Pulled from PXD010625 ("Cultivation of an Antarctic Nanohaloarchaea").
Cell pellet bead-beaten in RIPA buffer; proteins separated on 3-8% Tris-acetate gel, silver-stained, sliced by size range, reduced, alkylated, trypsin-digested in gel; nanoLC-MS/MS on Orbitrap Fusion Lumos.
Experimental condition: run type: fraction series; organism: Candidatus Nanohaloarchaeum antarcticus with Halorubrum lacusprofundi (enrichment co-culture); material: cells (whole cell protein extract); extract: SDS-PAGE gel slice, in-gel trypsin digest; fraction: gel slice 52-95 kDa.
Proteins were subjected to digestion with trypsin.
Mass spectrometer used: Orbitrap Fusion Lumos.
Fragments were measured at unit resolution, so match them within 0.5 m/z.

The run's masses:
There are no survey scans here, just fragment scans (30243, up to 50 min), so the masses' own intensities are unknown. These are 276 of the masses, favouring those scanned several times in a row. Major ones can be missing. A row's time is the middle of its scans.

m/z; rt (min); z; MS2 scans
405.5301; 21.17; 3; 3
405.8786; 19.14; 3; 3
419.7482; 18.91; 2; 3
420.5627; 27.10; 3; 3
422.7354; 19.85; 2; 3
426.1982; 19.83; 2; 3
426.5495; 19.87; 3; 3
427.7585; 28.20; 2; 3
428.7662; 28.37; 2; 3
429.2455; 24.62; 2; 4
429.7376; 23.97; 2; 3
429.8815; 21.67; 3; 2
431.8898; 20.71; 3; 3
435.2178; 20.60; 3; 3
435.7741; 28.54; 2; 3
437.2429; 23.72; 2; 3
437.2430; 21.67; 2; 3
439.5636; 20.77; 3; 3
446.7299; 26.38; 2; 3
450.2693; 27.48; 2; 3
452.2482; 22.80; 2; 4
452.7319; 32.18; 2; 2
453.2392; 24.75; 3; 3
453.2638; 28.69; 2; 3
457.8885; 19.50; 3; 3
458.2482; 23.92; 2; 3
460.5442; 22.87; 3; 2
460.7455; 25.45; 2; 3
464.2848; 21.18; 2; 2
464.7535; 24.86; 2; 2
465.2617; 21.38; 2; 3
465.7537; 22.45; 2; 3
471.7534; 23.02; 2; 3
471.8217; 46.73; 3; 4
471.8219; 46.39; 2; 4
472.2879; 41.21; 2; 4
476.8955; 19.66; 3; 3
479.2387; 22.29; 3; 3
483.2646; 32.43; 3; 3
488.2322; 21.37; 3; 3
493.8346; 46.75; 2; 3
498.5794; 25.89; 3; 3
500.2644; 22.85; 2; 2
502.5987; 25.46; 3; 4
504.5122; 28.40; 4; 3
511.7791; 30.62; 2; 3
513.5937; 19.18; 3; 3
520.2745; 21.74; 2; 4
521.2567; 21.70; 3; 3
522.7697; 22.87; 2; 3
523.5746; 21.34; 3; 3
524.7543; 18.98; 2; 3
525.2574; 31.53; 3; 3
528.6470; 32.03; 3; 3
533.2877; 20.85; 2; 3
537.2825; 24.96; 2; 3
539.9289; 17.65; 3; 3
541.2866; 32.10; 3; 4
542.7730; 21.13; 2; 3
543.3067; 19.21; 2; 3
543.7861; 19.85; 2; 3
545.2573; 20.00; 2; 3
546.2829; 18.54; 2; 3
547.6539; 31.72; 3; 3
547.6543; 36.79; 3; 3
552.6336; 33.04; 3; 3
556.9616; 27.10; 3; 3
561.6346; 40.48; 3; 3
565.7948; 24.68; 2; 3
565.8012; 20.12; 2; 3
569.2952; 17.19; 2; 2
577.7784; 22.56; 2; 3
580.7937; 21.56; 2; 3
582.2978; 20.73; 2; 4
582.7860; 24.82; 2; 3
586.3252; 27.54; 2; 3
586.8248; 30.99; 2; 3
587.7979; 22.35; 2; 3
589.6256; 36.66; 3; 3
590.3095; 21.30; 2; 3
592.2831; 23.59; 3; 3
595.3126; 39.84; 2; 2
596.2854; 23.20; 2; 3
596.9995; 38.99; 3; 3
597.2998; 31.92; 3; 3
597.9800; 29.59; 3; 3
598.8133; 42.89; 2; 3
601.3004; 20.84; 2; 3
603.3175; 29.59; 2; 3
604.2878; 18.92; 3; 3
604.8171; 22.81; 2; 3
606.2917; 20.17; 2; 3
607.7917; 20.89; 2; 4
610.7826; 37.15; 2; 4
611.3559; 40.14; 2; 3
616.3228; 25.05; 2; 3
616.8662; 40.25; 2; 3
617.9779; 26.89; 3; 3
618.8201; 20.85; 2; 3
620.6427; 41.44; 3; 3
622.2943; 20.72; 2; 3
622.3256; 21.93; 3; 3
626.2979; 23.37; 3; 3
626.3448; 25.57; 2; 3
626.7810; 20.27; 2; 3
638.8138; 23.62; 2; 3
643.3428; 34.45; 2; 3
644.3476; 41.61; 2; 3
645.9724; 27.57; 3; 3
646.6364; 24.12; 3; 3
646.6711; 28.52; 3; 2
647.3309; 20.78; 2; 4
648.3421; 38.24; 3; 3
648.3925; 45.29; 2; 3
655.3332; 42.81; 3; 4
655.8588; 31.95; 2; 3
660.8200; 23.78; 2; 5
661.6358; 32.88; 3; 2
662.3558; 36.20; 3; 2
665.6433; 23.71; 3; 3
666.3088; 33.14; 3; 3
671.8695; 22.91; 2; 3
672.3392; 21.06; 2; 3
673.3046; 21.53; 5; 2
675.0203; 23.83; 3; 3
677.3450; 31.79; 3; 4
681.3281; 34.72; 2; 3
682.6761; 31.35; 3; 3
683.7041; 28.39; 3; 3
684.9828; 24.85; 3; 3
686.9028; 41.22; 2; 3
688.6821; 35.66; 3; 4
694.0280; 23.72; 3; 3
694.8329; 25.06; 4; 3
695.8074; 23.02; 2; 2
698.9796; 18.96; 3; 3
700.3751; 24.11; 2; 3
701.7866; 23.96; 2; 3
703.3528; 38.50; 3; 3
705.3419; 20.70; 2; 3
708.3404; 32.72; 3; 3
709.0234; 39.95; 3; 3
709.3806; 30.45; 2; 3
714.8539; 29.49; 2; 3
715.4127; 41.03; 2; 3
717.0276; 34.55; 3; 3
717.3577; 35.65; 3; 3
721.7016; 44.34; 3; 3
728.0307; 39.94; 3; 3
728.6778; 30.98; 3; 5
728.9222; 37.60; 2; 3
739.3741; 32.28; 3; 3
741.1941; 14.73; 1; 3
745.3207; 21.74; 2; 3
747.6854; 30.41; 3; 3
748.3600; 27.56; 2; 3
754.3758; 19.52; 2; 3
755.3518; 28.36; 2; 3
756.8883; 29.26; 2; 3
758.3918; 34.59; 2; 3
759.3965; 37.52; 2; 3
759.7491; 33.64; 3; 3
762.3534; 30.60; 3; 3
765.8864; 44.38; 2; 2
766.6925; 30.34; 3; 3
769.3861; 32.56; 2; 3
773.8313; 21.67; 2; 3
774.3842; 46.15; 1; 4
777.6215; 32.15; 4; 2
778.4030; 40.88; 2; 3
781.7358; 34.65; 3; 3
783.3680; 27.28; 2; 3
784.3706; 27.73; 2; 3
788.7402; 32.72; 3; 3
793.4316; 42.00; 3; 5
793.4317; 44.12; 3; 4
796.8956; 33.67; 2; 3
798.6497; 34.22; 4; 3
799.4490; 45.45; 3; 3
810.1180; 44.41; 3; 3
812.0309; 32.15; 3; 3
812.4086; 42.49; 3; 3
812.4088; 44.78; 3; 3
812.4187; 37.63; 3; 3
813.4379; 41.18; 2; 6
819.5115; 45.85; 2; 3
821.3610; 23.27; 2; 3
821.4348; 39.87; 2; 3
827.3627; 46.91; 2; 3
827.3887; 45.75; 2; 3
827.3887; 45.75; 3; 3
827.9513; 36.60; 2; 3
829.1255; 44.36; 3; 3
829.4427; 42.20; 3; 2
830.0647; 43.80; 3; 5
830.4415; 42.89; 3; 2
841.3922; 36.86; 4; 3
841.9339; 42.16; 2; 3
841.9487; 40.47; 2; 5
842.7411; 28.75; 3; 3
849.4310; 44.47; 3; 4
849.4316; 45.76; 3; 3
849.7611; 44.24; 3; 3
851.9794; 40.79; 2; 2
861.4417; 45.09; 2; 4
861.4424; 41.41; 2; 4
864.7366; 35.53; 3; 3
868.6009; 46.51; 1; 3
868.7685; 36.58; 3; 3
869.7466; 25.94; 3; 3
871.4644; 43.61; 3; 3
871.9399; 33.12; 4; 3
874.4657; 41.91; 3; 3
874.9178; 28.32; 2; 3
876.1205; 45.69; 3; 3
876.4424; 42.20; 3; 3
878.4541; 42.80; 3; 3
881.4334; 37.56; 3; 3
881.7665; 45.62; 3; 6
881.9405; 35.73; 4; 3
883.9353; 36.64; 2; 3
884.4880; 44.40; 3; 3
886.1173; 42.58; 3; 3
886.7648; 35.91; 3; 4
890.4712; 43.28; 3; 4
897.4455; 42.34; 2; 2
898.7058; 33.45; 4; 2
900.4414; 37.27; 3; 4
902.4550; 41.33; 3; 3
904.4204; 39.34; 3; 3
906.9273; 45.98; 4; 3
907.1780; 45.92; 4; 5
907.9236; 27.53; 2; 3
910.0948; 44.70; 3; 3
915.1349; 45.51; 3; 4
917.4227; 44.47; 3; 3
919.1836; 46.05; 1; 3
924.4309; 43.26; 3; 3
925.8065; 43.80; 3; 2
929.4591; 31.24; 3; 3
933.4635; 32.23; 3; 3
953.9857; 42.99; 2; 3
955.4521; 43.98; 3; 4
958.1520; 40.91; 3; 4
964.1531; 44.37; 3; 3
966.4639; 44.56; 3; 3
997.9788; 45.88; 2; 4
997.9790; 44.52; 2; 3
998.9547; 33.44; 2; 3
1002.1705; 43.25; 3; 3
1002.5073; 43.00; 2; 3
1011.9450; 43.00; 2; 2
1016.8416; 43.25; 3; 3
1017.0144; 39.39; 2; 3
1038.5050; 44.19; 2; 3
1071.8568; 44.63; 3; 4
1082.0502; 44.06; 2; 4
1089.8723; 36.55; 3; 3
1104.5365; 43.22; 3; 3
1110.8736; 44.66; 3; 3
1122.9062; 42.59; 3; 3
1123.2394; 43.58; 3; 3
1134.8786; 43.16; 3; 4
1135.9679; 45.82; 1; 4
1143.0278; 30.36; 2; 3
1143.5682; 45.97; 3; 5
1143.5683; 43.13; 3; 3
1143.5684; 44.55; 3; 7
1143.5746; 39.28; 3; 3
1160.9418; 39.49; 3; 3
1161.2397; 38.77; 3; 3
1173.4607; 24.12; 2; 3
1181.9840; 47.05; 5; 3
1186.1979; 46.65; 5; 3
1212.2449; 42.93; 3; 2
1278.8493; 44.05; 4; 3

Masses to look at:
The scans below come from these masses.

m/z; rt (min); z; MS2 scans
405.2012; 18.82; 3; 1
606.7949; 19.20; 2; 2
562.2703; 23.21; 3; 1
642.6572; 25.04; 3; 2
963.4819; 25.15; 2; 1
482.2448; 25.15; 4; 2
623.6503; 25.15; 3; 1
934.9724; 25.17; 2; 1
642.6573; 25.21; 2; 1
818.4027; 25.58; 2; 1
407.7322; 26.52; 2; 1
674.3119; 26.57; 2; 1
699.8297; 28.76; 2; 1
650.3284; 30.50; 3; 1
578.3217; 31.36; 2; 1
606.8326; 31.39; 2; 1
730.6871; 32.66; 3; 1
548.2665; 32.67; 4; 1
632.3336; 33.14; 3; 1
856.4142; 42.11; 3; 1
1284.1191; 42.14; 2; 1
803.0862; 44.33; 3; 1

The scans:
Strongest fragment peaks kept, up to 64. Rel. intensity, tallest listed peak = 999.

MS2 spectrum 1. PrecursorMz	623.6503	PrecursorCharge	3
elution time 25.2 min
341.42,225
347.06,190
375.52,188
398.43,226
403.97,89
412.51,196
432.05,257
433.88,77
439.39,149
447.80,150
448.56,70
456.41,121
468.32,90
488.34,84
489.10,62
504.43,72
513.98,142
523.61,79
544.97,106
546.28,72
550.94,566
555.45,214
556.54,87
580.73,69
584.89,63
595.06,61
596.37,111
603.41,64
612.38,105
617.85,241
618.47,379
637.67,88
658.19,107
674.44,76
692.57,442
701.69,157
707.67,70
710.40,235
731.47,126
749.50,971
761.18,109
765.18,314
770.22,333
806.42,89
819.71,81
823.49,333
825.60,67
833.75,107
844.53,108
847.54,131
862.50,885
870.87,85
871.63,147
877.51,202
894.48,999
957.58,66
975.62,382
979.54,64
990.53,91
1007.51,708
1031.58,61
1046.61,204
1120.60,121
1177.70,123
Rank 1: SDQHQNLAIIGHVDHGK
Conf.: 99%
Ions assigned: 341.42 y3; 375.52 y7^2; 412.51 b7^2; 432.05 y8^2; 447.80 b8^2; 456.41 y4; 468.32 b4; 488.34 y9^2; 504.43 b9^2; 513.98 y14^3; 555.45 y5; 556.54 y5 M+1; 595.06 y16^3; 596.37 b5; 617.85 prec-H2O^3; 637.67 y12^2; 658.19 b12^2; 674.44 y6-H2O; 692.57 y6; 701.69 y13^2; 707.67 b13^2; 710.40 b6; 731.47 y7-H2O; 749.50 y7; 761.18 y14-H2O^2; 765.18 b14^2; 770.22 y14^2; 806.42 b7-NH3; 823.49 b7; 833.75 b15^2; 862.50 y8; 894.48 b8; 957.58 y9-H2O; 975.62 y9; 1007.51 b9; 1046.61 y10; 1120.60 b10; 1177.70 b11

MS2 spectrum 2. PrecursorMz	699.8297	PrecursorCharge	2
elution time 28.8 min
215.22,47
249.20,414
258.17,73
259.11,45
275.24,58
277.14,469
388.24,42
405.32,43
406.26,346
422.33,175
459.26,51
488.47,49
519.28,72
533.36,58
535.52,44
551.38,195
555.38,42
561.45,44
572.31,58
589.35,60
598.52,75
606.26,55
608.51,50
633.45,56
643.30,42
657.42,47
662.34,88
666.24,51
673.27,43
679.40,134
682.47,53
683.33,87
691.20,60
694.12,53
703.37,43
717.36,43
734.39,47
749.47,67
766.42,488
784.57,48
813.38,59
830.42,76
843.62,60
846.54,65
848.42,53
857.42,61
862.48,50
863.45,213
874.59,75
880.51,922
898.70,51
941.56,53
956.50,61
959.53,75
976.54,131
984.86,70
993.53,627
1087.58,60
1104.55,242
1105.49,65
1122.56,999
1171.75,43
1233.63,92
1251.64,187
Rank 1: FEELNSQEFQK
Conf.: 99%
Ions assigned: 249.20 a2; 258.17 y2-NH3; 275.24 y2; 277.14 b2; 388.24 b3-H2O; 405.32 y3-NH3; 406.26 b3; 422.33 y3; 519.28 b4; 533.36 y4-H2O; 551.38 y4; 633.45 b5; 662.34 y5-NH3; 679.40 y5; 703.37 b6-NH3; 749.47 y6-NH3; 766.42 y6; 830.42 b7-H2O; 848.42 b7; 862.48 y7-H2O; 863.45 y7-NH3; 880.51 y7; 959.53 b8-H2O; 976.54 y8-NH3; 993.53 y8; 1104.55 y9-H2O; 1122.56 y9; 1233.63 y10-H2O; 1251.64 y10

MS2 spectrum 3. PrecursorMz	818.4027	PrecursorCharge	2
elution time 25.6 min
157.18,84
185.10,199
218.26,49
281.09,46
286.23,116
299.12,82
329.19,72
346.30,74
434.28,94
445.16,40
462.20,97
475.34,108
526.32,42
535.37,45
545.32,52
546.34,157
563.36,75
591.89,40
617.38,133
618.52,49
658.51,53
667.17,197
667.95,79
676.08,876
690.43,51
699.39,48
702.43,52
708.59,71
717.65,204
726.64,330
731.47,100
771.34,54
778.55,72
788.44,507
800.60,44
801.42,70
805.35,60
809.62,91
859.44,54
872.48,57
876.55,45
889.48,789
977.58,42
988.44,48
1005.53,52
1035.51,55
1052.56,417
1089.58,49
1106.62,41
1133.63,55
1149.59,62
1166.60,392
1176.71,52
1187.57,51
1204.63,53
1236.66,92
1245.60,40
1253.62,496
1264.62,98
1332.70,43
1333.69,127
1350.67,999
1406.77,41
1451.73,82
Rank 1: none found

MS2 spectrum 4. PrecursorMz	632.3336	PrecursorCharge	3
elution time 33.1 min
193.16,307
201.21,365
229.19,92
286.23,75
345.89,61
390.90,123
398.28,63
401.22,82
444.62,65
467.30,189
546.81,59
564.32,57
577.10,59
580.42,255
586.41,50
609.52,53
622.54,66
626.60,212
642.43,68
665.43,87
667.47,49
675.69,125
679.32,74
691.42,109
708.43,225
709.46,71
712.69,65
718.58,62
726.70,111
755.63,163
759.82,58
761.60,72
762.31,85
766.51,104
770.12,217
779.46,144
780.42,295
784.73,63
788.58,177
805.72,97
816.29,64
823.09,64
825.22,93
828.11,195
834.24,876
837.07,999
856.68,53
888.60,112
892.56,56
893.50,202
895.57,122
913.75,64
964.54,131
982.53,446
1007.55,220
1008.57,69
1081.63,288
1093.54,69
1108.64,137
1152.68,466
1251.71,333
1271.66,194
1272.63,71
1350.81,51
Rank 1: DIGASTVVAVSESGFTARK
Conf.: 99%
Ions assigned: 201.21 a2; 229.19 b2; 577.10 y11^2; 622.54 y5; 675.69 y13^2; 679.32 y6; 726.70 y14^2; 766.51 y7; 770.12 y15^2; 805.72 y16^2; 825.22 y17-H2O^2; 834.24 y17^2; 895.57 y8; 913.75 b10; 964.54 y9-H2O; 982.53 y9; 1081.63 y10; 1152.68 y11; 1251.71 y12; 1350.81 y13

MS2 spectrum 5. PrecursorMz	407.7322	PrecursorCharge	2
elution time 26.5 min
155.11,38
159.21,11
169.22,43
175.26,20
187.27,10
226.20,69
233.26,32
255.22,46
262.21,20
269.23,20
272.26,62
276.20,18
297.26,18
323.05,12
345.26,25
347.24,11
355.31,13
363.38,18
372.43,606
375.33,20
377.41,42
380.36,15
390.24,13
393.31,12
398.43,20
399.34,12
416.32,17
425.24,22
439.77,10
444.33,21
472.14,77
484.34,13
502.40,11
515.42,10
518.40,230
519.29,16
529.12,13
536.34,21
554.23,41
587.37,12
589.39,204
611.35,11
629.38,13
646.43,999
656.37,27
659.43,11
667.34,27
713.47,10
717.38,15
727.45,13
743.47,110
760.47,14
Rank 1: APGAFVPR
Conf.: 99%
Ions assigned: 169.22 b2; 226.20 b3; 255.22 y2-NH3; 272.26 y2; 372.43 y7^2; 444.33 b5; 518.40 y4; 519.29 y4 M+1; 589.39 y5; 646.43 y6; 743.47 y7

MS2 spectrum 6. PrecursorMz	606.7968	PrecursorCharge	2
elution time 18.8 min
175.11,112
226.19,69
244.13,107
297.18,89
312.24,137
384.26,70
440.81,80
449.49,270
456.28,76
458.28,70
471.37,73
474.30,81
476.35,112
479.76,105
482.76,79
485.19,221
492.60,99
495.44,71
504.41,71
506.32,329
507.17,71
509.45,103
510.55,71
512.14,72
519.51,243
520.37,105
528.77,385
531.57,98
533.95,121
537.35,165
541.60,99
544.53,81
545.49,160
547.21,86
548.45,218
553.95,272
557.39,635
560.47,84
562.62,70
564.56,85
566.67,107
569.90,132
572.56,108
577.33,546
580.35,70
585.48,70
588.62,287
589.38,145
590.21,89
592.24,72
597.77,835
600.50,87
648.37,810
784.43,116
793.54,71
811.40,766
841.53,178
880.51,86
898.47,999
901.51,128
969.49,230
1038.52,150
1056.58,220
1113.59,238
Rank 1: VGSASYAAGHHR
Conf.: 99%
Ions assigned: 175.11 y1; 226.19 b3-H2O; 244.13 b3; 297.18 b4-H2O; 312.24 y2; 384.26 b5-H2O; 485.19 y9^2; 506.32 y4; 507.17 y4 M+1; 528.77 y10^2; 537.35 a6; 547.21 b6-H2O; 557.39 y11^2; 577.33 y5; 597.77 prec-H2O^2; 648.37 y6; 811.40 y7; 880.51 y8-H2O; 898.47 y8; 901.51 b10; 969.49 y9; 1038.52 b11; 1056.58 y10; 1113.59 y11

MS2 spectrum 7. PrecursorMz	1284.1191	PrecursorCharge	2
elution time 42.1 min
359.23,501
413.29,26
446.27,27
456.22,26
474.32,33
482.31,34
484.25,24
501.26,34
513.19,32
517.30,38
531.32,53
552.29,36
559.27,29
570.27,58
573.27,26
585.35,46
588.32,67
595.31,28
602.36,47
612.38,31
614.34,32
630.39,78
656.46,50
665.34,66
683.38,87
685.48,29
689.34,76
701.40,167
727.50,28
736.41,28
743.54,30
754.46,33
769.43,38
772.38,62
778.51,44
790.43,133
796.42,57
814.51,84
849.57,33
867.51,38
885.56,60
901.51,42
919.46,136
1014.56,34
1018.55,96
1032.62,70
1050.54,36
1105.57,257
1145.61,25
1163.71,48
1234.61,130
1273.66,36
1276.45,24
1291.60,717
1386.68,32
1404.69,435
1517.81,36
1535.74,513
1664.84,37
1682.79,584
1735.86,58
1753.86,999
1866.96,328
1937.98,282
Rank 1: LSTEQAAIAFMLGESVETSAGDPSR
Conf.: 99%
Ions assigned: 359.23 y3; 413.29 b4-H2O; 456.22 y4-H2O; 474.32 y4; 559.27 b5; 585.35 y6-NH3; 612.38 b6-H2O; 630.39 b6; 683.38 b7-H2O; 689.34 y7; 701.40 b7; 772.38 y8-H2O; 790.43 y8; 796.42 b8-H2O; 814.51 b8; 867.51 b9-H2O; 885.56 b9; 901.51 y9-H2O; 919.46 y9; 1014.56 b10-H2O; 1018.55 y10; 1032.62 b10; 1105.57 y11; 1145.61 b11-H2O; 1163.71 b11; 1234.61 y12; 1273.66 y13-H2O; 1291.60 y13; 1386.68 y14-H2O; 1404.69 y14; 1517.81 y15-H2O; 1535.74 y15; 1664.84 y16-H2O; 1682.79 y16; 1735.86 y17-H2O; 1753.86 y17; 1866.96 y18; 1937.98 y19

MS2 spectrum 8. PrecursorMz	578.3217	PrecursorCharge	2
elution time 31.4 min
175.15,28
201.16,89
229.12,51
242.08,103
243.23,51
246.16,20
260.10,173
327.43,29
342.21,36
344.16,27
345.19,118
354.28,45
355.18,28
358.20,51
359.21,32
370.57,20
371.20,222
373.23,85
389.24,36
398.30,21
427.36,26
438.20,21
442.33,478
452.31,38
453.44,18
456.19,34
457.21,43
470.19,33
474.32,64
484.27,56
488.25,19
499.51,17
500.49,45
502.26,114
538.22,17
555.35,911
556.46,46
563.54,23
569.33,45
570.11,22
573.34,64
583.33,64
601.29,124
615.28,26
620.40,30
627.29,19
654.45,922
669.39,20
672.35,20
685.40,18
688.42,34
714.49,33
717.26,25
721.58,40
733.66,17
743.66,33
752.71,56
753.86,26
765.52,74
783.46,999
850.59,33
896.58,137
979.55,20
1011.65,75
Rank 1: GSDLEVIAPVR
Conf.: 99%
Ions assigned: 175.15 y1; 242.08 b3-H2O; 260.10 b3; 345.19 a4; 354.28 y3-NH3; 371.20 y3; 373.23 b4; 442.33 y4; 484.27 b5-H2O; 502.26 b5; 555.35 y5; 556.46 y5 M+1; 569.33 prec-H2O^2; 573.34 a6; 583.33 b6-H2O; 601.29 b6; 654.45 y6; 714.49 b7; 765.52 y7-H2O; 783.46 y7; 896.58 y8; 1011.65 y9

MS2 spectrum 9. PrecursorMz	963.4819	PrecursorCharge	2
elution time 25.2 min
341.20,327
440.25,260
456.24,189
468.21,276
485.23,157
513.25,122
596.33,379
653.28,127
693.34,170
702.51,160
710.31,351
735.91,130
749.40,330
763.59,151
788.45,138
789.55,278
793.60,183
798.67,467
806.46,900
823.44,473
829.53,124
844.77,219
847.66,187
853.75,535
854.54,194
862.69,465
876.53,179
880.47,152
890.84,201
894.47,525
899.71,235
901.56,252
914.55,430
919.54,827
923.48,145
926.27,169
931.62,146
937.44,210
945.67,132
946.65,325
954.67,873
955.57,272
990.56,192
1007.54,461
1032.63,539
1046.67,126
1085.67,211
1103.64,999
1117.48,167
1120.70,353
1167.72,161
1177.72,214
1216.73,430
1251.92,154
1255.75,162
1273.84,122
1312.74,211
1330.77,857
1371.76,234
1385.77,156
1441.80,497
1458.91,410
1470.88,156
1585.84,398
Compared with scan 1, the neutral mass is about 57.02 Da heavier. Recurring here: scan 1's b6, b7, b8, b9, b10, b11, y3 and y4. Moved by the same mass, divided by the ion's charge: that scan's b13^2 to 735.91, b14^2 to 793.60, y6 to 749.40, y7 to 806.46, y8 to 919.54.
Rank 1: SDQHQNLAIIGH(cam)VDHGK
Conf.: 85%
Ions assigned: 341.20 y3; 440.25 a4; 456.24 y4; 468.21 b4; 596.33 b5; 693.34 b6-NH3; 710.31 b6; 735.91 b13^2; 749.40 y6; 788.45 y7-H2O; 793.60 b14^2; 798.67 y14^2; 806.46 y7; 823.44 b7; 862.69 y15^2; 876.53 b8-H2O; 894.47 b8; 901.56 y8-H2O; 919.54 y8; 954.67 prec-H2O^2; 990.56 b9-NH3; 1007.54 b9; 1032.63 y9; 1085.67 y10-H2O; 1103.64 y10; 1120.70 b10; 1177.72 b11; 1216.73 y11; 1312.74 y12-H2O; 1330.77 y12; 1371.76 b12; 1458.91 y13; 1470.88 b13; 1585.84 b14

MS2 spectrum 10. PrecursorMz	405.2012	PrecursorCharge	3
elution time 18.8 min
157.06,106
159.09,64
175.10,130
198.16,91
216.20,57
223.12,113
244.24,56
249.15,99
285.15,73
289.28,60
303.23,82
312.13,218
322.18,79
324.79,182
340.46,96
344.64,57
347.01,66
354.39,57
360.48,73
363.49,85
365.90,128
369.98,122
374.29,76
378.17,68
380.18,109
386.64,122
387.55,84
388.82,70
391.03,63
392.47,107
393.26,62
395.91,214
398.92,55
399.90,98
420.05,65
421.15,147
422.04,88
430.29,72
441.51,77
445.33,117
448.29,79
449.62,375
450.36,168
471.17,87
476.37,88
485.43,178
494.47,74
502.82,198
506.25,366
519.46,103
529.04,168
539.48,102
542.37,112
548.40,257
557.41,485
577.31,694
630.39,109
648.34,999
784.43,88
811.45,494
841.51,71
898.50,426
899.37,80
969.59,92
Rank 1: VGSASYAAGHHR selected as M+1
Conf.: 99%
Ions assigned: 175.10 y1; 216.20 a3; 244.24 b3; 289.28 y5^2; 312.13 y2; 324.79 y6^2; 354.39 b8^2; 398.92 prec-H2O^3; 449.62 y8^2; 476.37 y9-H2O^2; 485.43 y9^2; 506.25 y4; 529.04 y10^2; 548.40 y11-H2O^2; 557.41 y11^2; 577.31 y5; 648.34 y6; 811.45 y7; 898.50 y8; 899.37 y8 M+1; 969.59 y9

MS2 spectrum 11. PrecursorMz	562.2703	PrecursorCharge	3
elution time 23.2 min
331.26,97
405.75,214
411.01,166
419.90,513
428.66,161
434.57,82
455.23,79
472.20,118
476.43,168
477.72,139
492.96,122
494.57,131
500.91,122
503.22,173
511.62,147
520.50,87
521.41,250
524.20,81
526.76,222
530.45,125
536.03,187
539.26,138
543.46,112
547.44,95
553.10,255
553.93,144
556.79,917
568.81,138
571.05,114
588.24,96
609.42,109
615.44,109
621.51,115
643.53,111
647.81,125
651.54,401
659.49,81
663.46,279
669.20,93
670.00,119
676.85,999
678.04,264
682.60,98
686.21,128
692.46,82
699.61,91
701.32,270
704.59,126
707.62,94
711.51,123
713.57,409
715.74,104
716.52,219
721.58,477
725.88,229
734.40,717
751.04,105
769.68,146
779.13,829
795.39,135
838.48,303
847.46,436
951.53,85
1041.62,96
Rank 1: KDAEEAGHIAC(cam)GDALK
Conf.: 99%
Ions assigned: 331.26 y3; 419.90 b8^2; 476.43 b9^2; 492.96 y9^2; 503.22 y5; 521.41 y10^2; 556.79 y11^2; 621.51 y12^2; 663.46 y6; 701.32 b7; 713.57 b14^2; 721.58 y14^2; 734.40 y7; 779.13 y15^2; 838.48 b8; 847.46 y8; 951.53 b9; 1041.62 y10

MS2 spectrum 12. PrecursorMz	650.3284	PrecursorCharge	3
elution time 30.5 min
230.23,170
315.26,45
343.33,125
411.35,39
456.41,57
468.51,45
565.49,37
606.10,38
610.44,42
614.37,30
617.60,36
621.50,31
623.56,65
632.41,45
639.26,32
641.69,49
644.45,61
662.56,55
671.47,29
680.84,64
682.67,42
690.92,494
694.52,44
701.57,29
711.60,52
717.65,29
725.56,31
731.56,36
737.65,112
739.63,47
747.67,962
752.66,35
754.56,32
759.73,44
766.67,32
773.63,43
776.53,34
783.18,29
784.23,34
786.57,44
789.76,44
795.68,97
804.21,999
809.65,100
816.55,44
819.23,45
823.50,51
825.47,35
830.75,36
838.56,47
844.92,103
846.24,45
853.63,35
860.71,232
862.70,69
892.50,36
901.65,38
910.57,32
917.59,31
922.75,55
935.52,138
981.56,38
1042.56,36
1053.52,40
Rank 1: DNIILGNRTEEEIYNR
Conf.: 99%
Ions assigned: 230.23 b2; 315.26 a3; 343.33 b3; 456.41 b4; 565.49 y4; 662.56 y10^2; 690.92 y11^2; 694.52 y5; 747.67 y12^2; 804.21 y13^2; 823.50 y6; 860.71 y14^2; 917.59 y15^2; 935.52 y7-NH3; 1053.52 y8

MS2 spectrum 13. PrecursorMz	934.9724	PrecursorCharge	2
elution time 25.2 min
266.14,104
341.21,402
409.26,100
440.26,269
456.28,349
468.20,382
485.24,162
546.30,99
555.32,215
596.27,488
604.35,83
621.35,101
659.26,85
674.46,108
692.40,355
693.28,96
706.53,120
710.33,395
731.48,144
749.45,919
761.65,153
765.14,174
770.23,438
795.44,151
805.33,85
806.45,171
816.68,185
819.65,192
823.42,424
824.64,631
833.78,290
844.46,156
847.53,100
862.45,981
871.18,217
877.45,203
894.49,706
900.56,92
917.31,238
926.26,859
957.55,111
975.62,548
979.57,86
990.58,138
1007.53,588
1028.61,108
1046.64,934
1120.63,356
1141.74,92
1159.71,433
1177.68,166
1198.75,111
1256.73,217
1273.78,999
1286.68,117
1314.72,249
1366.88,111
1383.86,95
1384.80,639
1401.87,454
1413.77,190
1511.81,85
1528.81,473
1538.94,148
The same neutral mass as scan 1, in a different charge state and at about the same time. Shared peaks include scan 1's y4, y5, y6, y7, y8, y9, y10 and y14^2.
Rank 1: SDQHQNLAIIGHVDHGK
Conf.: 99%
Ions assigned: 341.21 y3; 440.26 a4; 456.28 y4; 468.20 b4; 555.32 y5; 596.27 b5; 674.46 y6-H2O; 692.40 y6; 710.33 b6; 731.48 y7-H2O; 749.45 y7; 765.14 b14^2; 770.23 y14^2; 795.44 a7; 805.33 b7-H2O; 806.45 b7-NH3; 823.42 b7; 844.46 y8-H2O; 862.45 y8; 877.45 b8-NH3; 894.49 b8; 926.26 prec-H2O^2; 957.55 y9-H2O; 975.62 y9; 979.57 a9; 990.58 b9-NH3; 1007.53 b9; 1028.61 y10-H2O; 1046.64 y10; 1120.63 b10; 1141.74 y11-H2O; 1159.71 y11; 1177.68 b11; 1256.73 y12-NH3; 1273.78 y12; 1286.68 a12; 1314.72 b12; 1383.86 y13-H2O; 1384.80 y13-NH3; 1401.87 y13; 1413.77 b13; 1511.81 b14-NH3; 1528.81 b14; 1538.94 y14

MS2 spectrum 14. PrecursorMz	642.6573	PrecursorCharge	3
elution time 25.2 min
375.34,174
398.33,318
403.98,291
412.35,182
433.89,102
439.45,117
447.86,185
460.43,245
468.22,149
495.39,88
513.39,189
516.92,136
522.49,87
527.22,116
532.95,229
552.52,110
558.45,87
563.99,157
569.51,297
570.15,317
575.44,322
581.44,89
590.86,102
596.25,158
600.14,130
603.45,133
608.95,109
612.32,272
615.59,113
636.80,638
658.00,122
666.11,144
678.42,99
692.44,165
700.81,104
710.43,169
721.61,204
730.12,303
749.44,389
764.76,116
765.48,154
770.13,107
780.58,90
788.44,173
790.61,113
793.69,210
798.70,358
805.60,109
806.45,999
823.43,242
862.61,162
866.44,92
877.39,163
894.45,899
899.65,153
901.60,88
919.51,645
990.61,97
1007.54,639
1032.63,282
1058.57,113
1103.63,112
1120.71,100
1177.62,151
The same neutral mass as scan 9, at another charge and at about the same time. A modification may sit on another residue here, which would move the fragments between the two sites. The peaks in common include that scan's b10, b11, y6, y7, y8, y9, y10 and y14^2.
Rank 1: SDQHQNLAIIGHVDH(cam)GK
Conf.: 70%
Ions assigned: 375.34 y6^2; 398.33 y3; 412.35 b7^2; 447.86 b8^2; 460.43 y8^2; 468.22 b4; 513.39 y4; 516.92 y9^2; 575.44 y15^3 or b15^3; 596.25 b5; 608.95 y11^2; 612.32 y5; 636.80 prec-H2O^3; 658.00 b12^2; 666.11 y12^2; 710.43 b6; 730.12 y13^2; 749.44 y6; 788.44 y7-H2O; 798.70 y14^2; 806.45 y7; 823.43 b7; 894.45 b8; 919.51 y8; 1007.54 b9; 1032.63 y9; 1103.63 y10; 1120.71 b10; 1177.62 b11

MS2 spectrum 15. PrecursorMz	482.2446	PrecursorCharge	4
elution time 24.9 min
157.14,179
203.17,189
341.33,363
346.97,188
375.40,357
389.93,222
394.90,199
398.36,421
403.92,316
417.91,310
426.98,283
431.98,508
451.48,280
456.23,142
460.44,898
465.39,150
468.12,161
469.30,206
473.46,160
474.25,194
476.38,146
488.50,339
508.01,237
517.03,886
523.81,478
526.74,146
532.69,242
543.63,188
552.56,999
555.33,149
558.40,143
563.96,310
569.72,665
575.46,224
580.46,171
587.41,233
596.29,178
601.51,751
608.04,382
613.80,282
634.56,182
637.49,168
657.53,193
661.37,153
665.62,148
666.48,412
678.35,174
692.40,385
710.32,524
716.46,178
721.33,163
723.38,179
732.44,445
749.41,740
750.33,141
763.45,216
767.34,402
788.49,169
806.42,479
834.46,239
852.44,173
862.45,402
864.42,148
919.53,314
Rank 1: unknown

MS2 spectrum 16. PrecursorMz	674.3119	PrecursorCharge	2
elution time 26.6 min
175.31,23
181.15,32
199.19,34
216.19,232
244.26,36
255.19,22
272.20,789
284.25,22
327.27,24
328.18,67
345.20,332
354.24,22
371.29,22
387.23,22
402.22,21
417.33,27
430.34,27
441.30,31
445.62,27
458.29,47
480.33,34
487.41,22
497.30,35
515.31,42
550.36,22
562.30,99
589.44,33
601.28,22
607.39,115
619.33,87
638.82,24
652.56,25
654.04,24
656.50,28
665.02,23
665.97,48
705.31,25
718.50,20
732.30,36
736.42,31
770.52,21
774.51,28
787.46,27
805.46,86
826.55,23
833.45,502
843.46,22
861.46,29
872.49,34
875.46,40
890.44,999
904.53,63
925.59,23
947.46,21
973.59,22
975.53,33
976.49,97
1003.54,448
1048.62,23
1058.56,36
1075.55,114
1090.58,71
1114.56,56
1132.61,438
Rank 1: SQELGPEGYDPR
Conf.: 99%
Ions assigned: 175.31 y1; 199.19 b2-NH3; 216.19 b2; 255.19 y2-NH3; 272.20 y2; 327.27 b3-H2O; 328.18 b3-NH3; 345.20 b3; 387.23 y3; 417.33 y7^2; 430.34 a4; 441.30 b4-NH3; 458.29 b4; 487.41 a5; 497.30 b5-H2O; 515.31 b5; 550.36 y4; 607.39 y5; 736.42 y6; 833.45 y7; 872.49 y8-H2O; 890.44 y8; 1003.54 y9; 1058.56 b10-H2O; 1114.56 y10-H2O; 1132.61 y10

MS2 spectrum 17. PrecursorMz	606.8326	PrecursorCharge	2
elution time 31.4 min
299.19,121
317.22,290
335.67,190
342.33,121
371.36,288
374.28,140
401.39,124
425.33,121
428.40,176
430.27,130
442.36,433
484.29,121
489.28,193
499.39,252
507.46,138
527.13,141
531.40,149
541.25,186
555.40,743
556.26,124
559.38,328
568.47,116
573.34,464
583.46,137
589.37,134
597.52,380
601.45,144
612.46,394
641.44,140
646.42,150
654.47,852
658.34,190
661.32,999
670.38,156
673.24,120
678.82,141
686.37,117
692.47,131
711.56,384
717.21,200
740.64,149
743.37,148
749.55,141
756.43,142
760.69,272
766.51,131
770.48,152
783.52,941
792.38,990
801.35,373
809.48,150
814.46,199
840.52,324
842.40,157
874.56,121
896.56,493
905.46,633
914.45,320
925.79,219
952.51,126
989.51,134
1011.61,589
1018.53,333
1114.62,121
Rank 1: (cam)-GSDLEVIAPVR
Conf.: 45%
Competing matches: GSD(cam)LEVIAPVR (prob. 20%)
The site of the modification is ambiguous.
Ions assigned, assuming the first: 299.19 b3-H2O; 317.22 b3; 371.36 y3; 425.33 y4-NH3; 430.27 b4; 442.36 y4; 541.25 b5-H2O; 555.40 y5; 556.26 y5 M+1; 559.38 b5; 597.52 prec-H2O^2; 654.47 y6; 658.34 b6; 766.51 y7-NH3; 783.52 y7; 814.46 a8; 842.40 b8; 896.56 y8; 1011.61 y9

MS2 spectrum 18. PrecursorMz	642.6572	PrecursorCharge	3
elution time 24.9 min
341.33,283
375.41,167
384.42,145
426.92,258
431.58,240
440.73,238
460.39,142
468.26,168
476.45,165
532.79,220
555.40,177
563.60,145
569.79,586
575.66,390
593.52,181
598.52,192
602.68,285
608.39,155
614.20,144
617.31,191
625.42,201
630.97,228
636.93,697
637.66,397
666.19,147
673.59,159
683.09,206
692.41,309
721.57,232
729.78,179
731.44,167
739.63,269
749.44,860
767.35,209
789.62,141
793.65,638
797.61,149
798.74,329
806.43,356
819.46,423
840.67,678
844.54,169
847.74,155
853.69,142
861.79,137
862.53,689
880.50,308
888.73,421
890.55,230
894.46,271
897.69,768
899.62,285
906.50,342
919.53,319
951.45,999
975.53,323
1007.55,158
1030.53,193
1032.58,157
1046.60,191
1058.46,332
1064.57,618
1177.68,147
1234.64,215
Rank 1: unknown

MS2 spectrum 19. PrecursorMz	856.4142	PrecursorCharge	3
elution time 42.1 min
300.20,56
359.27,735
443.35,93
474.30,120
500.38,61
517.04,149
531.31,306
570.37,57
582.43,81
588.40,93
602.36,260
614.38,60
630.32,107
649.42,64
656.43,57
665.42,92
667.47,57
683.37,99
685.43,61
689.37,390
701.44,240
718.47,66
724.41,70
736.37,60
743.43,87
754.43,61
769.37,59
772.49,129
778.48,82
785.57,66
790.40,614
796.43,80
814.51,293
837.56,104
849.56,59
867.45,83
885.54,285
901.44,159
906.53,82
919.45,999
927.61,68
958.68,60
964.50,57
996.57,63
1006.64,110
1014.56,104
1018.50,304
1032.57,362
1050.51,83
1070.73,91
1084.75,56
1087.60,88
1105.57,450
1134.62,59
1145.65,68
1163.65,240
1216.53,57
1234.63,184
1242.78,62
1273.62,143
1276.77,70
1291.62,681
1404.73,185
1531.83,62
The same neutral mass as scan 7, in a different charge state and at about the same time. Shared peaks include that scan's y7, y8, y9, y10, y11, y12, y13 and y14.
Rank 1: LSTEQAAIAFMLGESVETSAGDPSR
Conf.: 99%
Ions assigned: 359.27 y3; 443.35 b9^2; 474.30 y4; 517.04 b10^2; 531.31 y5; 582.43 b11^2; 602.36 y6; 630.32 b6; 667.47 b13^2; 683.37 b7-H2O; 689.37 y7; 701.44 b7; 772.49 y8-H2O; 790.40 y8; 796.43 b8-H2O; 814.51 b8; 867.45 b9-H2O; 885.54 b9; 901.44 y9-H2O; 919.45 y9; 1014.56 b10-H2O; 1018.50 y10; 1032.57 b10; 1087.60 y11-H2O; 1105.57 y11; 1145.65 b11-H2O; 1163.65 b11; 1216.53 y12-H2O; 1234.63 y12; 1273.62 y13-H2O; 1276.77 b12; 1291.62 y13; 1404.73 y14; 1531.83 b15-H2O

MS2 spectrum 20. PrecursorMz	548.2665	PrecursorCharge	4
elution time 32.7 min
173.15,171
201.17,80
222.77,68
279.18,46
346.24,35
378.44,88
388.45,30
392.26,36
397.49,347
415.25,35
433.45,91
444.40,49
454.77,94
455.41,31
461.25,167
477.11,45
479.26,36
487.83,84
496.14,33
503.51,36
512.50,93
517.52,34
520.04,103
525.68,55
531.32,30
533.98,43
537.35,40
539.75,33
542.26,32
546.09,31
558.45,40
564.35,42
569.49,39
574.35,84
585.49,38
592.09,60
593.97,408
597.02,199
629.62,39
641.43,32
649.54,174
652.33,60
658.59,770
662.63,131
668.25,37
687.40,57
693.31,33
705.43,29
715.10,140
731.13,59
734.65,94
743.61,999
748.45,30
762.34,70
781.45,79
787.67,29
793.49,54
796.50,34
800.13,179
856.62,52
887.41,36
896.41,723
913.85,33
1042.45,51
Rank 1: EAYDLIGIEYDDHPDLRR
Conf.: 99%
Ions assigned: 173.15 a2; 201.17 b2; 397.49 y6^2; 433.45 y10-H2O^3; 444.40 y3; 454.77 y7^2; 461.25 b4-H2O; 479.26 b4; 512.50 y8^2; 542.26 y4-NH3; 574.35 b5-H2O; 592.09 b5; 593.97 y9^2; 649.54 y10-H2O^2; 658.59 y10^2; 687.40 b6-H2O; 705.43 b6; 715.10 y11^2; 743.61 y12^2; 762.34 b7; 793.49 y6; 800.13 y13^2; 856.62 y14^2

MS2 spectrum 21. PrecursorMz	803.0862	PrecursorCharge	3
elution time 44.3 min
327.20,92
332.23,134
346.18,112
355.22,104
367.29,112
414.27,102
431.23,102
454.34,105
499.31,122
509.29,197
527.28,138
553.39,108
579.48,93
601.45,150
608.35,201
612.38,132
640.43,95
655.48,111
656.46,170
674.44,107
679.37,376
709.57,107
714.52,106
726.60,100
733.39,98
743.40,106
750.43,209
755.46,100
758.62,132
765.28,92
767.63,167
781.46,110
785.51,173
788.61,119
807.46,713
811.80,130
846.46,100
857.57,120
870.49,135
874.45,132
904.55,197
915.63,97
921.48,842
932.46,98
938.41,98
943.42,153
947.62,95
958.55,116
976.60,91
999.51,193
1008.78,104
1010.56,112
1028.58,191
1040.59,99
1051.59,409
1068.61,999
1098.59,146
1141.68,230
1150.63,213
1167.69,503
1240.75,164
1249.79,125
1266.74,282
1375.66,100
Rank 1: LSYYLFSPGIVVFNGAANAFTR
Conf.: 99%
Ions assigned: 346.18 b3-H2O; 499.31 a4; 509.29 b4-H2O; 527.28 b4; 608.35 y5; 640.43 b5; 679.37 y6; 733.39 y7-NH3; 750.43 y7; 767.63 y15^2; 807.46 y8; 846.46 a7; 874.45 b7; 921.48 y9; 1010.56 b9-H2O; 1028.58 b9; 1051.59 y10-NH3; 1068.61 y10; 1141.68 b10; 1150.63 y11-NH3; 1167.69 y11; 1240.75 b11; 1266.74 y12

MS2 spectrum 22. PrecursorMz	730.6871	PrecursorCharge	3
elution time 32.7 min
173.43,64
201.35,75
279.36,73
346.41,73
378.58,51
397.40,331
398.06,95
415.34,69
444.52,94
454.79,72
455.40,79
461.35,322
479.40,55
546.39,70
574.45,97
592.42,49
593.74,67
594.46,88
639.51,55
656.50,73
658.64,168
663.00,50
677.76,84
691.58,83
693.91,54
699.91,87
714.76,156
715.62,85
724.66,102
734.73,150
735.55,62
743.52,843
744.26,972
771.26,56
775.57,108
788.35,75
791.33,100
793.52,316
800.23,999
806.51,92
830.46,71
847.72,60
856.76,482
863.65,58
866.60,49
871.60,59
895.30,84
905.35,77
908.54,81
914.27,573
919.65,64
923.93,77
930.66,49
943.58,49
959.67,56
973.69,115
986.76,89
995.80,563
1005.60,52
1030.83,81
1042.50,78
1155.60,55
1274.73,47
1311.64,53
The same neutral mass as scan 20, in a different charge state and at about the same time. The peaks in common include scan 20's y6^2, y7^2, y9^2, y10^2, y11^2, y12^2, y13^2 and y14^2.
Rank 1: EAYDLIGIEYDDHPDLRR
Conf.: 99%
Ions assigned: 397.40 y6^2; 444.52 y3; 454.79 y7^2; 574.45 b5-H2O; 592.42 b5; 593.74 y9^2; 656.50 y5; 658.64 y10^2; 714.76 y11^2; 724.66 prec-H2O^3; 734.73 y12-H2O^2 or y12-NH3^2; 743.52 y12^2; 744.26 b7-H2O; 775.57 y6-H2O; 791.33 y13-H2O^2 or y13-NH3^2; 793.52 y6; 800.23 y13^2; 856.76 y14^2; 908.54 y7; 914.27 y15^2; 930.66 b16^2; 986.76 y16-H2O^2; 995.80 y16^2; 1005.60 y8-H2O; 1030.83 y17^2

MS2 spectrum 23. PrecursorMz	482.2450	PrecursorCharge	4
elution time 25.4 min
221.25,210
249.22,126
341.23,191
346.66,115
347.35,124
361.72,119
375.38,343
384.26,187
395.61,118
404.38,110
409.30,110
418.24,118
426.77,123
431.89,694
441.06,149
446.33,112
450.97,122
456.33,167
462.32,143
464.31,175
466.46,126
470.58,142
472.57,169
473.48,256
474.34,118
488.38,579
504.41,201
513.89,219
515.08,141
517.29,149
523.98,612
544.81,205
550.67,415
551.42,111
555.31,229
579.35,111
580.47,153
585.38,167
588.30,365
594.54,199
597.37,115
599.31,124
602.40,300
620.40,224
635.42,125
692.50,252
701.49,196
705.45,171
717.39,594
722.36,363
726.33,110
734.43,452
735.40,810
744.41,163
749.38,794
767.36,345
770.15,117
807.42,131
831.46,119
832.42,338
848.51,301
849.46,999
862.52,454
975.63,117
Rank 1: SDQH(cam)QNLAIIGHVDHGK
Conf.: 45%
Competing matches: SD(cam)QHQNLAIIGHVDHGK (prob. 30%); (cam)-SDQHQNLAIIGHVDHGK (prob. 10%)
The site of the modification is ambiguous.
Ions assigned, assuming the first: 341.23 y3; 384.26 b6^2; 431.89 y8^2; 456.33 y4; 488.38 y9^2; 523.98 y10^2; 555.31 y5; 580.47 y11^2 or b10-H2O^2; 692.50 y6 or y13-H2O^2; 701.49 y13^2; 749.38 y7; 767.36 b6; 862.52 y8 or y15^2; 975.63 y9

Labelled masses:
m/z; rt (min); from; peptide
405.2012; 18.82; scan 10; VGSASYAAGHHR selected as M+1
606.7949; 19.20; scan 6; VGSASYAAGHHR
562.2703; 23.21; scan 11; KDAEEAGHIAC(cam)GDALK
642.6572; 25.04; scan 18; unassigned
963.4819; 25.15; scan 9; SDQHQNLAIIGH(cam)VDHGK
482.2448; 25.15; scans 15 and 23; SDQH(cam)QNLAIIGHVDHGK (site uncertain)
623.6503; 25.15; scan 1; SDQHQNLAIIGHVDHGK
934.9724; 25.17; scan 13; SDQHQNLAIIGHVDHGK
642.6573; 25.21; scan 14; SDQHQNLAIIGHVDH(cam)GK (uncertain)
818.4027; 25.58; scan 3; unassigned
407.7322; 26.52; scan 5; APGAFVPR
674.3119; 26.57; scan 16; SQELGPEGYDPR
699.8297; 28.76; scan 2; FEELNSQEFQK
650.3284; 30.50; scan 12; DNIILGNRTEEEIYNR
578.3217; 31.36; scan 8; GSDLEVIAPVR
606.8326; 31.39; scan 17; (cam)-GSDLEVIAPVR (only a guess)
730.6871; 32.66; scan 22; EAYDLIGIEYDDHPDLRR
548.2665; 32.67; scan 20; EAYDLIGIEYDDHPDLRR
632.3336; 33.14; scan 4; DIGASTVVAVSESGFTARK
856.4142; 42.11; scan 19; LSTEQAAIAFMLGESVETSAGDPSR
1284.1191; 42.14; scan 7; LSTEQAAIAFMLGESVETSAGDPSR
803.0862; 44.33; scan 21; LSYYLFSPGIVVFNGAANAFTR